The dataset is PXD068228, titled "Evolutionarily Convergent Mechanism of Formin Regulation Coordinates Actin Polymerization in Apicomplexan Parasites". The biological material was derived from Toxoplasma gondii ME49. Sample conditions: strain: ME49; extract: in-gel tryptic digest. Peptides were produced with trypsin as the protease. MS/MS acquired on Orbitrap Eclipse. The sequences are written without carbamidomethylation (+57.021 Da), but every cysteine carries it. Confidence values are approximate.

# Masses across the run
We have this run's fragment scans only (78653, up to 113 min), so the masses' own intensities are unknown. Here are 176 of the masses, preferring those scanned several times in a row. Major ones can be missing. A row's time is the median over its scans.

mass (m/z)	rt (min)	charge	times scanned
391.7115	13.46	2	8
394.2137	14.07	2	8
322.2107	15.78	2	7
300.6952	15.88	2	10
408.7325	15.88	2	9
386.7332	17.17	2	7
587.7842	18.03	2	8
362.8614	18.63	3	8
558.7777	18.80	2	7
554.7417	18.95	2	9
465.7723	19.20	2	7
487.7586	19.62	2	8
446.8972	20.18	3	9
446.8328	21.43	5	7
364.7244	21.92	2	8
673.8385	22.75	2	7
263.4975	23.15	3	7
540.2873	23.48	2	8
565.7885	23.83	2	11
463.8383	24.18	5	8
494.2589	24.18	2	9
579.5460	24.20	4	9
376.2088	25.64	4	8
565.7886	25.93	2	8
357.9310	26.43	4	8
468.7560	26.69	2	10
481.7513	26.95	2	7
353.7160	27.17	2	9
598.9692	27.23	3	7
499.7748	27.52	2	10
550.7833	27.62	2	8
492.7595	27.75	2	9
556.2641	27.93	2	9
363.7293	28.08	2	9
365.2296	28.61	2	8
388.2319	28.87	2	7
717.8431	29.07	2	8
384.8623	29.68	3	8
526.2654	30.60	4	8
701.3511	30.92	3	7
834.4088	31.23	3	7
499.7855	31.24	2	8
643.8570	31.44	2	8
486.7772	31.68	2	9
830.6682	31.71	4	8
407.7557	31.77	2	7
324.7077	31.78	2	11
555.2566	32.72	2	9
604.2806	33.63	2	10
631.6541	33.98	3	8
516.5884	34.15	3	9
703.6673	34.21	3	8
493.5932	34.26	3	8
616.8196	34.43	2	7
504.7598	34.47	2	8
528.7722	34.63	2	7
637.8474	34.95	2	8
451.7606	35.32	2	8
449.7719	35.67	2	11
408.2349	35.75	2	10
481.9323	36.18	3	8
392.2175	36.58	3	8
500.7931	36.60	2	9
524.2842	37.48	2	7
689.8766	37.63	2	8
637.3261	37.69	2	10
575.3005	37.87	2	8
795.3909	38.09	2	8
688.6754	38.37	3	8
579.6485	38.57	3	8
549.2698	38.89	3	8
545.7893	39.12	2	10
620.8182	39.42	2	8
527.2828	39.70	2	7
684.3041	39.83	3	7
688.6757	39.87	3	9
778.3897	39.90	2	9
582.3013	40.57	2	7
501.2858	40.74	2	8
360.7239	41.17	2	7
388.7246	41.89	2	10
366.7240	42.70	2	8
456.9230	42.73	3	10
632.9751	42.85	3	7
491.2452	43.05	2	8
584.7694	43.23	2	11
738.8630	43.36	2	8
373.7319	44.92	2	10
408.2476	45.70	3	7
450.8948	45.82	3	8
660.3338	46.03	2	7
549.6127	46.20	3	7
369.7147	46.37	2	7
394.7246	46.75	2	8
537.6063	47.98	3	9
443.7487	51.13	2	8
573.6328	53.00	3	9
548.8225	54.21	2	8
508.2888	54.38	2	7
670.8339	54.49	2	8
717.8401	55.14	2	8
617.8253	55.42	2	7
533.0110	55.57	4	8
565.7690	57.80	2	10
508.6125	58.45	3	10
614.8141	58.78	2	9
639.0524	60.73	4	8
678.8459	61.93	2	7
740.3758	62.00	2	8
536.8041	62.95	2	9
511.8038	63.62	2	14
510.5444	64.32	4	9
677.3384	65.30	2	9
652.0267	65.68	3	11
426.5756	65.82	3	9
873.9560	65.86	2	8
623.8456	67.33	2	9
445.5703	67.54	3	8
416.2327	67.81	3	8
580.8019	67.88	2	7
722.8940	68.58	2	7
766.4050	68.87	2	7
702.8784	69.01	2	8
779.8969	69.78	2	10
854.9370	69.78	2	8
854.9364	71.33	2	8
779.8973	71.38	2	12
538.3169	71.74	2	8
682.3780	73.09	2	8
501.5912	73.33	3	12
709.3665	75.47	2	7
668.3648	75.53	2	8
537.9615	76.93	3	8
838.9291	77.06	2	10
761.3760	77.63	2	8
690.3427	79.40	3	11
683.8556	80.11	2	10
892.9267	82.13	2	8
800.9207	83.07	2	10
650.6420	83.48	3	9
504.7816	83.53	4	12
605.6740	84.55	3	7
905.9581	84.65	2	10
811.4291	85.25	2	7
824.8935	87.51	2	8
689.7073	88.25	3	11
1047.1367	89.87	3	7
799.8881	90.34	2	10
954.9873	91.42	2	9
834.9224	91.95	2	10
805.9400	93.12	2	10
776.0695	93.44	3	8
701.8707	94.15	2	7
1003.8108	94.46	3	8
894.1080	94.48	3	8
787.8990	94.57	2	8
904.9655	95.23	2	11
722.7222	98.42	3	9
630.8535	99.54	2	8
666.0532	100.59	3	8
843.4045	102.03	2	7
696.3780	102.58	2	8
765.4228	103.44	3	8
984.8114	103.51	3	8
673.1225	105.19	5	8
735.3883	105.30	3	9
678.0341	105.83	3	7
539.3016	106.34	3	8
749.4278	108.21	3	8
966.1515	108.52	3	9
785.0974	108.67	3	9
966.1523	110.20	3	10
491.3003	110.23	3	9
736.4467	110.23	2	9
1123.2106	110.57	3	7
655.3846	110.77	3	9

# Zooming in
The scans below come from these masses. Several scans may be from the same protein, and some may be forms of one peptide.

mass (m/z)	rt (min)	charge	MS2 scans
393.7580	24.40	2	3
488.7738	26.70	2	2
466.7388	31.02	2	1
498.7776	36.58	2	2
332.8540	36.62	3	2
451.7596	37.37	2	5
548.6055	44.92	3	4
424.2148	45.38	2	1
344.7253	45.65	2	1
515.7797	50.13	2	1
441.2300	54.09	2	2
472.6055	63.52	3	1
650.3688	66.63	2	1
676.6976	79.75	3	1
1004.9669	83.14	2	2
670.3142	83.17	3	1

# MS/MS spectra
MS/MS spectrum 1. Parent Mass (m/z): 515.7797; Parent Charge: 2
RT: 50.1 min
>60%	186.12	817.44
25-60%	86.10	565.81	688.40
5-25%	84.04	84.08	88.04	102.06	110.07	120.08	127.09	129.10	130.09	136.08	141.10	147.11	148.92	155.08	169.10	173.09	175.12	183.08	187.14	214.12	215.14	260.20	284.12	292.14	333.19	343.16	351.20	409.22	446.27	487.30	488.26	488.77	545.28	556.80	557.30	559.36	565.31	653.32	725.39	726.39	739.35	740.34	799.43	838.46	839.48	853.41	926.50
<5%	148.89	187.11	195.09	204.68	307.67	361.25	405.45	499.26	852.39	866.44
Peak labels: y(1) +R = 175.12, y(3) +SA = 333.19, y(4) +L = 446.27, y(5) +I = 559.36, y(6) +E = 688.40, y(7) +E = 817.44, b(2) +NV = 214.12, b(3) +E = 343.16, y(7)-H2O = 799.43, a(2) = 186.12, imm(E-H2O) = 84.04, imm(L/I) = 86.10, imm(E) = 102.06
Suggested sequence: NVEEILSAR (secure)

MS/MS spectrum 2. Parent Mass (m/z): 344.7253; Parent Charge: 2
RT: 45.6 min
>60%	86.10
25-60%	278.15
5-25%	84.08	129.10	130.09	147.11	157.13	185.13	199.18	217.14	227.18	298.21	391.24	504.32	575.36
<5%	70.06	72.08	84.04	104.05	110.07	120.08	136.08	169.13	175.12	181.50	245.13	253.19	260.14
Peak labels: -
Suggested sequence: unassigned

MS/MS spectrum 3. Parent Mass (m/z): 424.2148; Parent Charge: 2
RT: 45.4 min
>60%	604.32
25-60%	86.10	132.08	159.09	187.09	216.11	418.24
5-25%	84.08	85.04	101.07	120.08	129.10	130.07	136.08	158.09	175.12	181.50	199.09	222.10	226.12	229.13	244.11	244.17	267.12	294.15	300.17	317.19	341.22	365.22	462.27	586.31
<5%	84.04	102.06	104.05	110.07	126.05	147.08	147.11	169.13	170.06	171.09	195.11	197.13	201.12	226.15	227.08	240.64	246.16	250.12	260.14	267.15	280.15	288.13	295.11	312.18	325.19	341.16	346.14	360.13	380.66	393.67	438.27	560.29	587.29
Peak labels: y(1) +R = 175.12, y(2) +A = 246.16, y(3) +A = 317.19, y(4) +T = 418.24, y(5) +W = 604.32, b(2) +GW = 244.11, y(1)-NH3 = 158.09, y(2)-NH3 = 229.13, y(3)-NH3 = 300.17, y(5)-H2O = 586.31, y(5)-NH3 = 587.29, y(5)-NH3(2+) = 294.15, a(2) = 216.11, int WT-CO = 260.14, int WT = 288.13, imm(W) = 159.09
Suggested sequence: GWWTAAR (secure)

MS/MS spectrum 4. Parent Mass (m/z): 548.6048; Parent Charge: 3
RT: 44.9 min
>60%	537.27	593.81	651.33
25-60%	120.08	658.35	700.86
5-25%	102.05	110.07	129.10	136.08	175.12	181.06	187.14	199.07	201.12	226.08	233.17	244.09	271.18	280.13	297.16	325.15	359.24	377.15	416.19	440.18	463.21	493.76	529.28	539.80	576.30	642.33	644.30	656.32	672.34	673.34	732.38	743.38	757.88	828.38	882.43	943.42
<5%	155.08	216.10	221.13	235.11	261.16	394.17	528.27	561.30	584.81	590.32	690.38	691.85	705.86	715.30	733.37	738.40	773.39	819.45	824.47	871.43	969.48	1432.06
Peak labels: y(1) +R = 175.12, y(3) +AL = 359.24, y(5) +SD = 561.30, y(6) +P = 658.35, y(7) +D = 773.39, y(9)(2+) +GR = 493.76, y(10)(2+) +S = 537.27, y(11)(2+) +L = 593.81, y(12)(2+) +D = 651.33, y(13)(2+) +V = 700.86, y(14)(2+) +N = 757.88, b(2) +EN = 244.09, b(8) = 871.43, y(2)-NH3 = 271.18, y(9)-NH3 = 969.48, y(10)-H2O(2+) = 528.27, y(11)-H2O(2+) = 584.81, y(12)-H2O(2+) = 642.33, y(13)-H2O(2+) = 691.85, b(2)-H2O = 226.08, b(3)-H2O = 325.15, b(4)-H2O = 440.18, a(1) = 102.05, a(2) = 216.10, int LS = 201.12, int SGRD = 416.19
Suggested sequence: ENVDLSGRDPSDALR (secure)

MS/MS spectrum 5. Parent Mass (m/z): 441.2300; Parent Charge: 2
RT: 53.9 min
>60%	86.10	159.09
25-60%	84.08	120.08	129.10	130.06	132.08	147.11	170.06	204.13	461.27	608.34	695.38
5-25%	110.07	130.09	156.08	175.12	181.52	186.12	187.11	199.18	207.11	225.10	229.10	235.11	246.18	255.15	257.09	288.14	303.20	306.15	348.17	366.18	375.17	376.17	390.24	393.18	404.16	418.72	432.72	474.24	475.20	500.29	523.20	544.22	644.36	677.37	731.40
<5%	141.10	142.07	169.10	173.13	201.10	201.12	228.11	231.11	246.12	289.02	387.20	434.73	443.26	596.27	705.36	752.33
Peak labels: y(1) +K = 147.11, y(2) +G = 204.13, y(3) +V = 303.20, y(4) +S = 390.24, y(5) +A = 461.27, y(6) +F = 608.34, y(7) +S = 695.38, y(1)-H2O = 129.10, y(1)-NH3 = 130.09, y(2)-H2O = 186.12, y(2)-NH3 = 187.11, y(5)-H2O = 443.26, y(7)-H2O = 677.37, a(2) = 246.12, parent-NH3(2+) = 432.72, int SF-CO = 207.11, int SF = 235.11, int SFA-H2O = 288.14, int SFA = 306.15, int SFAS = 393.18, imm(K-NH3) = 84.08, imm(F) = 120.08, imm(W) = 159.09
Suggested sequence: WSFASVGK (secure)

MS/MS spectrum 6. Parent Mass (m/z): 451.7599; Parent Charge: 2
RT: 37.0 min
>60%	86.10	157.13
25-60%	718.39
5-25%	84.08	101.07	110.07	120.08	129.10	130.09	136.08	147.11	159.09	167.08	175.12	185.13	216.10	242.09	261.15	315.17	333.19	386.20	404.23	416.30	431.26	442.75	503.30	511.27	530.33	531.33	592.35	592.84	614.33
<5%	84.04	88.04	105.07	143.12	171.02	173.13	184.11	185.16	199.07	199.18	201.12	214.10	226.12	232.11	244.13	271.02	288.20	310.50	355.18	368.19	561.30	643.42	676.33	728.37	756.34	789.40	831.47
Peak labels: y(1) +K = 147.11, y(2) +W = 333.19, y(3) +A = 404.23, y(4) +V = 503.30, y(6) +SQ = 718.39, y(7) +L = 831.47, b(2) +AL = 185.13, y(1)-H2O = 129.10, y(1)-NH3 = 130.09, y(5)-NH3 = 614.33, a(2) = 157.13, parent-H2O(2+) = 442.75, int LS-CO = 173.13, int LS = 201.12, int SQ = 216.10, int SQV = 315.17, int SQVA = 386.20, imm(Q-NH3) = 84.04, imm(K-NH3) = 84.08, imm(L/I) = 86.10, imm(Q) = 101.07, imm(W) = 159.09
Suggested sequence: ALSQVAWK (secure)

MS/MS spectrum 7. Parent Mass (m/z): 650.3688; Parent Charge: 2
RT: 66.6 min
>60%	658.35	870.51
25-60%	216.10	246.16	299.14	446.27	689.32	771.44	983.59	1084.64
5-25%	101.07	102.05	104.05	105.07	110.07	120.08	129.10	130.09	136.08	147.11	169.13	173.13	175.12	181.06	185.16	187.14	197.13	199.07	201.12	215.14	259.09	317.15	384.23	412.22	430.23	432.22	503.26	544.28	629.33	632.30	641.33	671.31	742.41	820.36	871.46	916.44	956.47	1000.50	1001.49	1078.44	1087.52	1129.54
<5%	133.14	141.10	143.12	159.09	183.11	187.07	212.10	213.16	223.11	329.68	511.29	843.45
Peak labels: y(1) +R = 175.12, y(4) +TGL = 446.27, y(6) +PD = 658.35, y(7) +L = 771.44, y(8) +V = 870.51, y(9) +I = 983.59, y(10) +T = 1084.64, b(2) +SQ = 216.10, b(3) +T = 317.15, b(4) +I = 430.23, y(5)-NH3 = 544.28, y(6)-NH3 = 641.33, b(2)-NH3 = 199.07, b(3)-H2O = 299.14, b(4)-H2O = 412.22, b(5)-H2O = 511.29, int IV-CO = 185.16, int TI-CO = 187.14, int TI-H2O = 197.13, int IV = 213.16, int TI = 215.14, imm(Q) = 101.07
Suggested sequence: SQTIVLPDTGLR (secure)

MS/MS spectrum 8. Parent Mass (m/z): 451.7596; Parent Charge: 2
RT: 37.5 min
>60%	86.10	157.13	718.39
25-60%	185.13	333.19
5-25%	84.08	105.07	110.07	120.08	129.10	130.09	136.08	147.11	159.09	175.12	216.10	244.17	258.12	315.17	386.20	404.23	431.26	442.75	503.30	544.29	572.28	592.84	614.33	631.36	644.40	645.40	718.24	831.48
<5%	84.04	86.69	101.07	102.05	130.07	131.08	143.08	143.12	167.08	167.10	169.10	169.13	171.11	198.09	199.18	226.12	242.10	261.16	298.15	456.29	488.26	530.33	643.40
Same precursor as scan 6 and at about the same time. Shared peaks include that scan's b(2), y(1), y(2), y(3), y(4), y(6) and y(7).
Peak labels: y(1) +K = 147.11, y(2) +W = 333.19, y(3) +A = 404.23, y(4) +V = 503.30, y(5) +Q = 631.36, y(6) +S = 718.39, y(7) +L = 831.48, b(2) +AL = 185.13, y(1)-H2O = 129.10, y(1)-NH3 = 130.09, y(5)-NH3 = 614.33, a(2) = 157.13, a(3) = 244.17, parent-H2O(2+) = 442.75, int VA-CO = 143.12, int VA = 171.11, int SQ-H2O = 198.09, int SQ = 216.10, int AW = 258.12, int SQV = 315.17, int SQVA = 386.20, imm(Q-NH3) = 84.04, imm(K-NH3) = 84.08, imm(L/I) = 86.10, imm(Q) = 101.07, imm(W) = 159.09
Suggested sequence: ALSQVAWK (secure)

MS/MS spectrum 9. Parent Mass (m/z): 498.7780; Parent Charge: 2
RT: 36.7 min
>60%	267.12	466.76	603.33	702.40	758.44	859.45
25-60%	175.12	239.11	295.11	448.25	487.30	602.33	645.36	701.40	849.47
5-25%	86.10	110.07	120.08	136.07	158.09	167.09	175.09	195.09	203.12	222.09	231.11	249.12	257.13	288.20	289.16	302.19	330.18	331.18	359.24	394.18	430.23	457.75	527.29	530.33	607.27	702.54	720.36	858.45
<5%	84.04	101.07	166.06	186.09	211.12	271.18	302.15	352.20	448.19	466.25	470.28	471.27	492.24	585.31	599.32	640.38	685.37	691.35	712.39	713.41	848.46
Peak labels: y(1) +R = 175.12, y(2) +I = 288.20, y(4) +EL = 530.33, y(5) +D = 645.36, y(6) +L = 758.44, y(7)(2+) +H = 448.25, b(2) +TH = 239.11, b(3) +L = 352.20, y(1)-NH3 = 158.09, y(2)-NH3 = 271.18, b(6)-H2O = 691.35, a(2) = 211.12, imm(E-H2O) = 84.04, imm(L/I) = 86.10, imm(H) = 110.07
Suggested sequence: THLDELIR (secure)
Probably co-isolated: M[Oxidation]FVDQAIR (2+), giving b(2) = 295.11, y(3) = 359.24, b(3) = 394.18, y(4) = 487.30, y(5) = 602.33, y(6) = 701.40, y(7) = 848.46

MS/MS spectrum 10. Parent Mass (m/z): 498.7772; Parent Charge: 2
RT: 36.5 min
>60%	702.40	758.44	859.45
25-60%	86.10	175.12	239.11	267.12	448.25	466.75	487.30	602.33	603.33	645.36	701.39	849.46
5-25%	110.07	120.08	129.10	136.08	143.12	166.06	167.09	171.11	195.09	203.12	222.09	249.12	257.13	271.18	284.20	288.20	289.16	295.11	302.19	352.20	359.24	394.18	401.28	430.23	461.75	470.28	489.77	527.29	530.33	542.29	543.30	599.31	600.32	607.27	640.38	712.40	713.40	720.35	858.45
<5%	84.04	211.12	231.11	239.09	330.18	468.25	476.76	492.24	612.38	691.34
The same precursor as scan 9 and at about the same time. The peaks in common include scan 9's b(2), b(3), y(1), y(2), y(4), y(5), y(6) and y(7)(2+).
Peak labels: y(1) +R = 175.12, y(2) +I = 288.20, y(3) +L = 401.28, y(4) +E = 530.33, y(5) +D = 645.36, y(6) +L = 758.44, y(7)(2+) +H = 448.25, b(2) +TH = 239.11, b(3) +L = 352.20, y(2)-NH3 = 271.18, b(6)-H2O = 691.34, a(2) = 211.12, parent-H2O(2+) = 489.77, imm(E-H2O) = 84.04, imm(L/I) = 86.10, imm(H) = 110.07
Suggested sequence: THLDELIR (secure)
Probably co-isolated: M[Oxidation]FVDQAIR (2+), giving b(2) = 295.11, y(3) = 359.24, b(3) = 394.18, y(4) = 487.30, y(5) = 602.33, y(6) = 701.39

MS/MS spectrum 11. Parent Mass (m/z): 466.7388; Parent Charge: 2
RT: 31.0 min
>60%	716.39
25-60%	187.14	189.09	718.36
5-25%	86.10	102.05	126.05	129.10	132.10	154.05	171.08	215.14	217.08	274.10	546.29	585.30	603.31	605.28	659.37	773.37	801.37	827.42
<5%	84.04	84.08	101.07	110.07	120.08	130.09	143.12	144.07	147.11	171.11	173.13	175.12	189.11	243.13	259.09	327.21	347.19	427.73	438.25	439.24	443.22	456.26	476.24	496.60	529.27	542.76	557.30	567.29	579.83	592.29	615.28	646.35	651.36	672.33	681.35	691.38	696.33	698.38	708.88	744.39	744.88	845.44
Peak labels: y(1) +L = 132.10, y(4) +REE = 546.29, y(5) +I = 659.37, y(6) +G = 716.39, y(7) +E = 845.44, b(2) +SE = 217.08, b(3) +G = 274.10, b(6) +IRE = 672.33, b(7) +E = 801.37, y(2)-H2O = 243.13, y(4)-NH3 = 529.27, y(6)-H2O = 698.38, y(7)-H2O = 827.42, a(2) = 189.09, a(7) = 773.37, int GI-CO = 143.12, int GI = 171.11, int EE = 259.09, int GIR = 327.21, int EGIR = 456.26, imm(E-H2O) = 84.04, imm(L/I) = 86.10, imm(E) = 102.05
Suggested sequence: SEGIREEL (secure)
Probably co-isolated: TLLEEAEK (2+), giving y(1) = 147.11, b(2) = 215.14, y(3) = 347.19, y(4) = 476.24, y(5) = 605.28, y(6) = 718.36

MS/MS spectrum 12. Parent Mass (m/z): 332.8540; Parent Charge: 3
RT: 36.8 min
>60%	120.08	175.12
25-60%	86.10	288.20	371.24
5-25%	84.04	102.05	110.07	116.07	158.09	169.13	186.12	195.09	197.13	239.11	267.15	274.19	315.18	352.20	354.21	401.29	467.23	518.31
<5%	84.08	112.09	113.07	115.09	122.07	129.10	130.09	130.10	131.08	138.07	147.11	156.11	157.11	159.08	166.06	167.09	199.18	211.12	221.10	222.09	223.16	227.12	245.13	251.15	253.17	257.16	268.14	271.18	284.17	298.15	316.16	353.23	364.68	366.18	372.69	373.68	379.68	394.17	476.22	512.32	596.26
The same neutral mass as scan 10, in a different charge state and at about the same time. Shared peaks include scan 10's b(2), b(3), y(1), y(2) and y(3).
Peak labels: y(1) +R = 175.12, y(2) +I = 288.20, y(3) +L = 401.29, b(2) +TH = 239.11, b(3) +L = 352.20, b(4) +D = 467.23, b(5) +E = 596.26, y(1)-H2O = 157.11, y(1)-NH3 = 158.09, y(2)-NH3 = 271.18, y(4)-H2O = 512.32, b(2)-H2O = 221.10, a(2) = 211.12, int HLD = 366.18, imm(E-H2O) = 84.04, imm(L/I) = 86.10, imm(E) = 102.05, imm(H) = 110.07, imm(R-NH3) = 112.09
Suggested sequence: THLDELIR (secure)

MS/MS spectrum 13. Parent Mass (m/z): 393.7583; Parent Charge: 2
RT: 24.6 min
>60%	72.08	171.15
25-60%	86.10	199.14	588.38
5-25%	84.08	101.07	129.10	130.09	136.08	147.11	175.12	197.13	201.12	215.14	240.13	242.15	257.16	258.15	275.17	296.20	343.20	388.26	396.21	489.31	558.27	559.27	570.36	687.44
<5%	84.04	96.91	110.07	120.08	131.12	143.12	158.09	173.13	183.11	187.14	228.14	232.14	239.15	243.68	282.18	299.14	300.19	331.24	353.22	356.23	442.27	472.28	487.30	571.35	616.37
Peak labels: y(1) +K = 147.11, y(2) +Q = 275.17, y(3) +L = 388.26, y(4) +T = 489.31, y(5) +V = 588.38, y(6) +V = 687.44, b(2) +VV = 199.14, y(1)-H2O = 129.10, y(1)-NH3 = 130.09, y(2)-H2O = 257.16, y(2)-NH3 = 258.15, y(4)-NH3 = 472.28, y(5)-H2O = 570.36, y(5)-NH3 = 571.35, a(2) = 171.15, int VT-CO = 173.13, int VT-H2O = 183.11, int TL-CO = 187.14, int TL-H2O = 197.13, int VT = 201.12, int TL = 215.14, int LQ = 242.15, int VVT-H2O = 282.18, int VVT = 300.19, int TLQ = 343.20, int VTLQ = 442.27, imm(V) = 72.08, imm(Q-NH3) = 84.04, imm(K-NH3) = 84.08, imm(L/I) = 86.10, imm(Q) = 101.07
Suggested sequence: VVVTLQK (secure)

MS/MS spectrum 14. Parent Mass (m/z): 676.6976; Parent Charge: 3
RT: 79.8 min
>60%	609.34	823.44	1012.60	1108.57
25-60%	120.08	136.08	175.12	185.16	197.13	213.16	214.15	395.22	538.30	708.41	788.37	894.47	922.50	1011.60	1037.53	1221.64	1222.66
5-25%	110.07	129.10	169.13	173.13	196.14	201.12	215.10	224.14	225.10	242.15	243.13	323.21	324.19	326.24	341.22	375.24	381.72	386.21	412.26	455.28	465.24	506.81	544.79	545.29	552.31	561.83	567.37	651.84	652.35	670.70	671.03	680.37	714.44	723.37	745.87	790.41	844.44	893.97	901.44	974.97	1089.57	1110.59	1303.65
Peak labels: y(1) +R = 175.12, y(3) +TV = 375.24, y(4) +Y = 538.30, y(5) +A = 609.34, y(6) +V = 708.41, y(7) +D = 823.44, y(8) +V = 922.50, y(9) +D = 1037.53, y(10) +A = 1108.57, y(11) +L = 1221.64, y(13)(2+) +SH = 723.37, y(15)(2+) +LE = 844.44, y(16)(2+) +V = 893.97, b(2) +QI = 242.15, b(3) +V = 341.22, b(2)-H2O = 224.14, b(3)-H2O = 323.21, b(3)-NH3 = 324.19, b(7)-NH3 = 790.41, b(7)-H2O(2+) = 395.22, b(10)-NH3 = 1089.57, b(10)-H2O(2+) = 544.79, b(12)-NH3 = 1303.65, b(12)-H2O(2+) = 651.84, a(2) = 214.15, parent-H2O(3+) = 670.70, int TV-CO = 173.13, int IV-CO = 185.16, int TV = 201.12, int IV = 213.16, int DV = 215.10, int SH = 225.10, int LE = 243.13, int IVL = 326.24, imm(H) = 110.07, imm(Y) = 136.08, b(10)-H2O(2+) 13C = 545.29, parent-H2O(3+) 13C = 671.03, y(16)(2+) 13C = 894.47
Suggested sequence: QIVLESHLADVDVAYTVR (secure)

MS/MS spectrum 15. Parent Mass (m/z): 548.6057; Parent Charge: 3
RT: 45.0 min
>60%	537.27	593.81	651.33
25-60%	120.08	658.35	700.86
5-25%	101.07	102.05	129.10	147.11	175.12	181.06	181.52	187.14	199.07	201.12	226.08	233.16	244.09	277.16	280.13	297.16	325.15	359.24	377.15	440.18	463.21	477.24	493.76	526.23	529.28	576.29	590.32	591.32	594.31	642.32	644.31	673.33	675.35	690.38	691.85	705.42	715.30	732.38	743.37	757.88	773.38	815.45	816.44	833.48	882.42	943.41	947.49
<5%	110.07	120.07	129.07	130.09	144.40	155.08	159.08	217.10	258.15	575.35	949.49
The same precursor as scan 4 and at about the same time. Recurring here: scan 4's y(6), y(7), y(9)(2+), y(10)(2+), y(11)(2+), y(12)(2+), y(13)(2+) and y(14)(2+).
Peak labels: y(1) +R = 175.12, y(3) +AL = 359.24, y(6) +PSD = 658.35, y(7) +D = 773.38, y(9)(2+) +GR = 493.76, y(10)(2+) +S = 537.27, y(11)(2+) +L = 593.81, y(12)(2+) +D = 651.33, y(13)(2+) +V = 700.86, y(14)(2+) +N = 757.88, b(2) +EN = 244.09, y(12)-H2O(2+) = 642.32, y(13)-H2O(2+) = 691.85, b(2)-H2O = 226.08, b(3)-H2O = 325.15, b(4)-H2O = 440.18, a(1) = 102.05, int LS = 201.12, int LSG = 258.15
Suggested sequence: ENVDLSGRDPSDALR (secure)

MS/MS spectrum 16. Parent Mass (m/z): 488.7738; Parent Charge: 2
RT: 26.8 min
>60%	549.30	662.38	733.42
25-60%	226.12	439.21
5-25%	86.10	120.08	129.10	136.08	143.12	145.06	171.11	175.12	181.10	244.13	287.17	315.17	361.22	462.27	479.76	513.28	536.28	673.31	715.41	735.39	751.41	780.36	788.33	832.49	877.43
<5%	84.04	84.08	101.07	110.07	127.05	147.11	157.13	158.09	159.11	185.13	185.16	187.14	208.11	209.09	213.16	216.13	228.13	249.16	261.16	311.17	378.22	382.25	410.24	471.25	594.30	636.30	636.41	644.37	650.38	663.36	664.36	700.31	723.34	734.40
Peak labels: y(1) +R = 175.12, y(3) +SV = 361.22, y(4) +T = 462.27, y(5) +S = 549.30, y(6) +L = 662.38, y(7) +A = 733.42, y(8) +V = 832.49, b(2) +GS = 145.06, b(3) +V = 244.13, b(4) +A = 315.17, y(1)-NH3 = 158.09, y(6)-H2O = 644.37, y(7)-H2O = 715.41, b(2)-H2O = 127.05, b(3)-H2O = 226.12, b(5)-H2O = 410.24, a(3) = 216.13, a(4) = 287.17, parent-H2O(2+) = 479.76, int VA-CO = 143.12, int AL-CO = 157.13, int VA = 171.11, int AL = 185.13, imm(L/I) = 86.10
Suggested sequence: GSVALSTSVR (secure)

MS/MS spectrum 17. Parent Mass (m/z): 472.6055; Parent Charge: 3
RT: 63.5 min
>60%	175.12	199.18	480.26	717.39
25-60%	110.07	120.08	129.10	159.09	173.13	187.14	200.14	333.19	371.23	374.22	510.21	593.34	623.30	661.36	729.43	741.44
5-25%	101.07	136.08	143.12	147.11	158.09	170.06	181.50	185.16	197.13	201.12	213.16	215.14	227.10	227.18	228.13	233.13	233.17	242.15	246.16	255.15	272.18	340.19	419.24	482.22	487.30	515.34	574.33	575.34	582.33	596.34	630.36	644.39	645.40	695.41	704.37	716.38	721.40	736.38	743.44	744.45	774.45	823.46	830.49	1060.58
Peak labels: y(1) +R = 175.12, y(2) +A = 246.16, y(3) +S = 333.19, y(4) +F = 480.26, y(5) +I = 593.34, y(6) +Q = 721.40, y(9) +PEL = 1060.58, b(2) +NI = 228.13, b(5) +KPE = 582.33, b(6) +L = 695.41, y(1)-NH3 = 158.09, y(5)-H2O = 575.34, y(6)-NH3 = 704.37, a(2) = 200.14, int PEL = 340.19, imm(Q) = 101.07, imm(F) = 120.08
Suggested sequence: NIKPELQIFSAR (secure)
Probably co-isolated: EGGFHLLSSIQAR (3+), giving y(3) = 374.22, y(4) = 487.30, y(5) = 574.33, y(6) = 661.36, y(7) = 774.45

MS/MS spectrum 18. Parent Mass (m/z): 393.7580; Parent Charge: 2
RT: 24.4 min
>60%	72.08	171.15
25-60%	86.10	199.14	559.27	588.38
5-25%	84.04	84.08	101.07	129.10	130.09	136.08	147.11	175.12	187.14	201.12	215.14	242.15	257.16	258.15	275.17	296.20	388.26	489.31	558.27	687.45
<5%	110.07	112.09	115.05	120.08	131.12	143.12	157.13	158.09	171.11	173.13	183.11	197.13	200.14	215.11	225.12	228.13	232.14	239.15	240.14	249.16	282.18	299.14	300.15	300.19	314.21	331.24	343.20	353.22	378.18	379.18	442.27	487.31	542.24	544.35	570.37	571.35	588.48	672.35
The same precursor as scan 13 and at about the same time. The peaks in common include that scan's b(2), y(1), y(2), y(3), y(4), y(5) and y(6).
Peak labels: y(1) +K = 147.11, y(2) +Q = 275.17, y(3) +L = 388.26, y(4) +T = 489.31, y(5) +V = 588.38, y(6) +V = 687.45, b(2) +VV = 199.14, y(1)-H2O = 129.10, y(1)-NH3 = 130.09, y(2)-H2O = 257.16, y(2)-NH3 = 258.15, y(5)-H2O = 570.37, y(5)-NH3 = 571.35, a(2) = 171.15, int VT-CO = 173.13, int VT-H2O = 183.11, int TL-CO = 187.14, int TL-H2O = 197.13, int VT = 201.12, int TL = 215.14, int LQ = 242.15, int VVT-H2O = 282.18, int VTL-H2O = 296.20, int VVT = 300.19, int VTL = 314.21, int TLQ = 343.20, int VTLQ = 442.27, imm(V) = 72.08, imm(Q-NH3) = 84.04, imm(K-NH3) = 84.08, imm(L/I) = 86.10, imm(Q) = 101.07
Suggested sequence: VVVTLQK (secure)

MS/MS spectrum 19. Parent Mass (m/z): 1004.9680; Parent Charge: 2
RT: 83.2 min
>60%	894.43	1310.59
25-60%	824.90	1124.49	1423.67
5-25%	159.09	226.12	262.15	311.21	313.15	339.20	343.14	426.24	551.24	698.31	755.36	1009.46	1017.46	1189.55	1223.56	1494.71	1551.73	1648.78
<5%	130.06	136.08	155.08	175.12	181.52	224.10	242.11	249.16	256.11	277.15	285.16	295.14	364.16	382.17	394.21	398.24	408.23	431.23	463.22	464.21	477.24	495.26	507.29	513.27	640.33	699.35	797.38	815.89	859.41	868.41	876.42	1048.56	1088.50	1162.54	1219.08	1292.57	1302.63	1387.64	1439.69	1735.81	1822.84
Peak labels: y(1) +R = 175.12, y(2) +S = 262.15, y(4) +SD = 464.21, y(5) +S = 551.24, y(6) +F = 698.31, y(7) +V = 797.38, y(8) +P = 894.43, y(9) +D = 1009.46, y(10) +D = 1124.49, y(11) +V = 1223.56, y(12) +S = 1310.59, y(13) +L = 1423.67, y(14) +A = 1494.71, y(15) +G = 1551.73, y(16) +P = 1648.78, y(16)(2+) = 824.90, y(17) +S = 1735.81, y(17)(2+) = 868.41, y(18) +S = 1822.84, b(7) = 699.35, y(8)-H2O = 876.42, y(12)-H2O = 1292.57, y(16)-H2O(2+) = 815.89, y(17)-H2O(2+) = 859.41, b(2)-H2O = 256.11, b(3)-H2O = 343.14, int PG = 155.08, int SPG-H2O = 224.10, int PGA = 226.12, int SPG = 242.11, int SPGA = 313.15, int PGAL = 339.20, int PGALS = 426.24, imm(W) = 159.09
Suggested sequence: WSSPGALSVDDPVFSSDSR (secure)

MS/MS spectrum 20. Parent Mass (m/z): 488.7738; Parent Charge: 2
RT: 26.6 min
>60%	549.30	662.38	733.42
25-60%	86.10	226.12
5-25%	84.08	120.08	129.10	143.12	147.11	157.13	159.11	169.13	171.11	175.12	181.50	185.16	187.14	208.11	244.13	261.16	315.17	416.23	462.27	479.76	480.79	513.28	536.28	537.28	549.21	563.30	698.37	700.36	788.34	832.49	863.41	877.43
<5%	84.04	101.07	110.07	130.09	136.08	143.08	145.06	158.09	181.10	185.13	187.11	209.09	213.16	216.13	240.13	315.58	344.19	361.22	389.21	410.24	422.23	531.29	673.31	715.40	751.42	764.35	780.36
The same precursor as scan 16 and at about the same time. The peaks in common include that scan's b(4), y(1), y(3), y(4), y(5), y(6), y(7) and y(8).
Peak labels: y(1) +R = 175.12, y(3) +SV = 361.22, y(4) +T = 462.27, y(5) +S = 549.30, y(6) +L = 662.38, y(7) +A = 733.42, y(8) +V = 832.49, b(2) +GS = 145.06, b(3) +V = 244.13, b(4) +A = 315.17, y(1)-NH3 = 158.09, y(3)-NH3 = 344.19, y(5)-H2O = 531.29, b(3)-H2O = 226.12, b(5)-H2O = 410.24, a(3) = 216.13, parent-H2O(2+) = 479.76, int VA-CO = 143.12, int AL-CO = 157.13, int SV-CO = 159.11, int VA = 171.11, int AL = 185.13, int SV = 187.11, imm(L/I) = 86.10
Suggested sequence: GSVALSTSVR (secure)

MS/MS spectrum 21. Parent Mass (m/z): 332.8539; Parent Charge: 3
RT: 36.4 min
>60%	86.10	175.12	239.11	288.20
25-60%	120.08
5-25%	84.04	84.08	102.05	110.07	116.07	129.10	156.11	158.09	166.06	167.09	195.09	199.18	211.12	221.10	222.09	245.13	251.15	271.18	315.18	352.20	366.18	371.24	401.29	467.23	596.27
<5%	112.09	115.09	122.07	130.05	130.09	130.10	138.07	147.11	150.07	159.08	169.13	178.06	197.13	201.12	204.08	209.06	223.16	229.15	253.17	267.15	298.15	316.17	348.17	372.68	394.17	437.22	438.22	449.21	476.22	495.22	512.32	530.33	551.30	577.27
Same neutral mass as scan 10, in a different charge state and at about the same time. Recurring here: scan 10's b(2), b(3), y(1), y(2), y(3) and y(4).
Peak labels: y(1) +R = 175.12, y(2) +I = 288.20, y(3) +L = 401.29, y(4) +E = 530.33, b(2) +TH = 239.11, b(3) +L = 352.20, b(4) +D = 467.23, b(5) +E = 596.27, y(1)-NH3 = 158.09, y(2)-NH3 = 271.18, y(4)-H2O = 512.32, b(2)-H2O = 221.10, b(4)-H2O = 449.21, a(2) = 211.12, int HL-CO = 223.16, int HL = 251.15, int HLD = 366.18, int HLDE = 495.22, imm(E-H2O) = 84.04, imm(L/I) = 86.10, imm(E) = 102.05, imm(H) = 110.07, imm(R-NH3) = 112.09
Suggested sequence: THLDELIR (secure)

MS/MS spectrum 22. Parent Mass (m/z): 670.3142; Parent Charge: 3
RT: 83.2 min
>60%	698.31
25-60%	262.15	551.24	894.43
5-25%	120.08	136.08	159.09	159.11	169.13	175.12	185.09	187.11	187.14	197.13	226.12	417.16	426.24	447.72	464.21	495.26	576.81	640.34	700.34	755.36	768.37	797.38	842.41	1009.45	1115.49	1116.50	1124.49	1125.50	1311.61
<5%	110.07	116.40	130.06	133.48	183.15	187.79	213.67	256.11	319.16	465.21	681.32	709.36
The same neutral mass as scan 19, in a different charge state and at about the same time. The peaks in common include that scan's y(2), y(4), y(5), y(6), y(7), y(8), y(9) and y(10).
Peak labels: y(1) +R = 175.12, y(2) +S = 262.15, y(4) +SD = 464.21, y(5) +S = 551.24, y(6) +F = 698.31, y(7) +V = 797.38, y(8) +P = 894.43, y(8)(2+) = 447.72, y(9) +D = 1009.45, y(10) +D = 1124.49, b(11) = 1115.49, b(13) +PV = 1311.61, b(2)-H2O = 256.11, b(8)-H2O = 768.37, int SV-CO = 159.11, int PV-CO = 169.13, int SP = 185.09, int SV = 187.11, int PV = 197.13, int PGA = 226.12, int SVDD = 417.16, int PGALS = 426.24, imm(F) = 120.08, imm(W) = 159.09, b(11) 13C = 1116.50
Suggested sequence: WSSPGALSVDDPVFSSDSR (secure)

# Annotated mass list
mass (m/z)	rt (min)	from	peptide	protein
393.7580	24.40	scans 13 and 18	VVVTLQK	CS domain-containing protein (S8G8H6)
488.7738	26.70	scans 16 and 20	GSVALSTSVR	PhoD-like phosphatase metallophosphatase domain-containing protein (S8GTI2)
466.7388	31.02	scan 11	SEGIREEL	CS domain-containing protein (S8G8H6)
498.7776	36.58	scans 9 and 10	THLDELIR	CS domain-containing protein (S8G8H6)
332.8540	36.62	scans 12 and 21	THLDELIR	CS domain-containing protein (S8G8H6)
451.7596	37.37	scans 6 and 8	ALSQVAWK	PhoD-like phosphatase metallophosphatase domain-containing protein (S8GTI2)
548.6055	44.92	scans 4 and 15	ENVDLSGRDPSDALR	PhoD-like phosphatase metallophosphatase domain-containing protein (S8GTI2)
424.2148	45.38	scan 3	GWWTAAR	CS domain-containing protein (S8G8H6)
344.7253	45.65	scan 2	unknown	-
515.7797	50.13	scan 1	NVEEILSAR	PhoD-like phosphatase metallophosphatase domain-containing protein (S8GTI2)
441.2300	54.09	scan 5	WSFASVGK	CS domain-containing protein (S8G8H6)
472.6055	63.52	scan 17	NIKPELQIFSAR	Vacuolar protein sorting 16, putative (A0A125YWI2)
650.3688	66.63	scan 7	SQTIVLPDTGLR	Vacuolar protein sorting 16, putative (A0A125YWI2)
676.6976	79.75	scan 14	QIVLESHLADVDVAYTVR	CS domain-containing protein (S8G8H6)
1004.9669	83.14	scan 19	WSSPGALSVDDPVFSSDSR	CS domain-containing protein (S8G8H6)
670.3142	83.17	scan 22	WSSPGALSVDDPVFSSDSR	CS domain-containing protein (S8G8H6)

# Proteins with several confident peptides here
- Scans 1, 4, 6, 8, 15, 16 and 20: 4 peptides of PhoD-like phosphatase metallophosphatase domain-containing protein (TGME49_252380, S8GTI2). These scans cover residues 923-937, 1019-1026, 1072-1080 and 1208-1217 of its 1222 residues.
- Scans 3, 5, 9, 10, 11, 12, 13, 14, 18, 19, 21 and 22: 7 peptides of CS domain-containing protein (TGME49_290730, S8G8H6). These scans cover residues 165-189, 197-204, 239-257, 291-305 and 373-380 of its 380 residues.
- Scans 7 and 17: 2 peptides of Vacuolar protein sorting 16, putative (TGME49_320670, A0A125YWI2). These scans cover residues 89-100 and 187-198 of its 920 residues.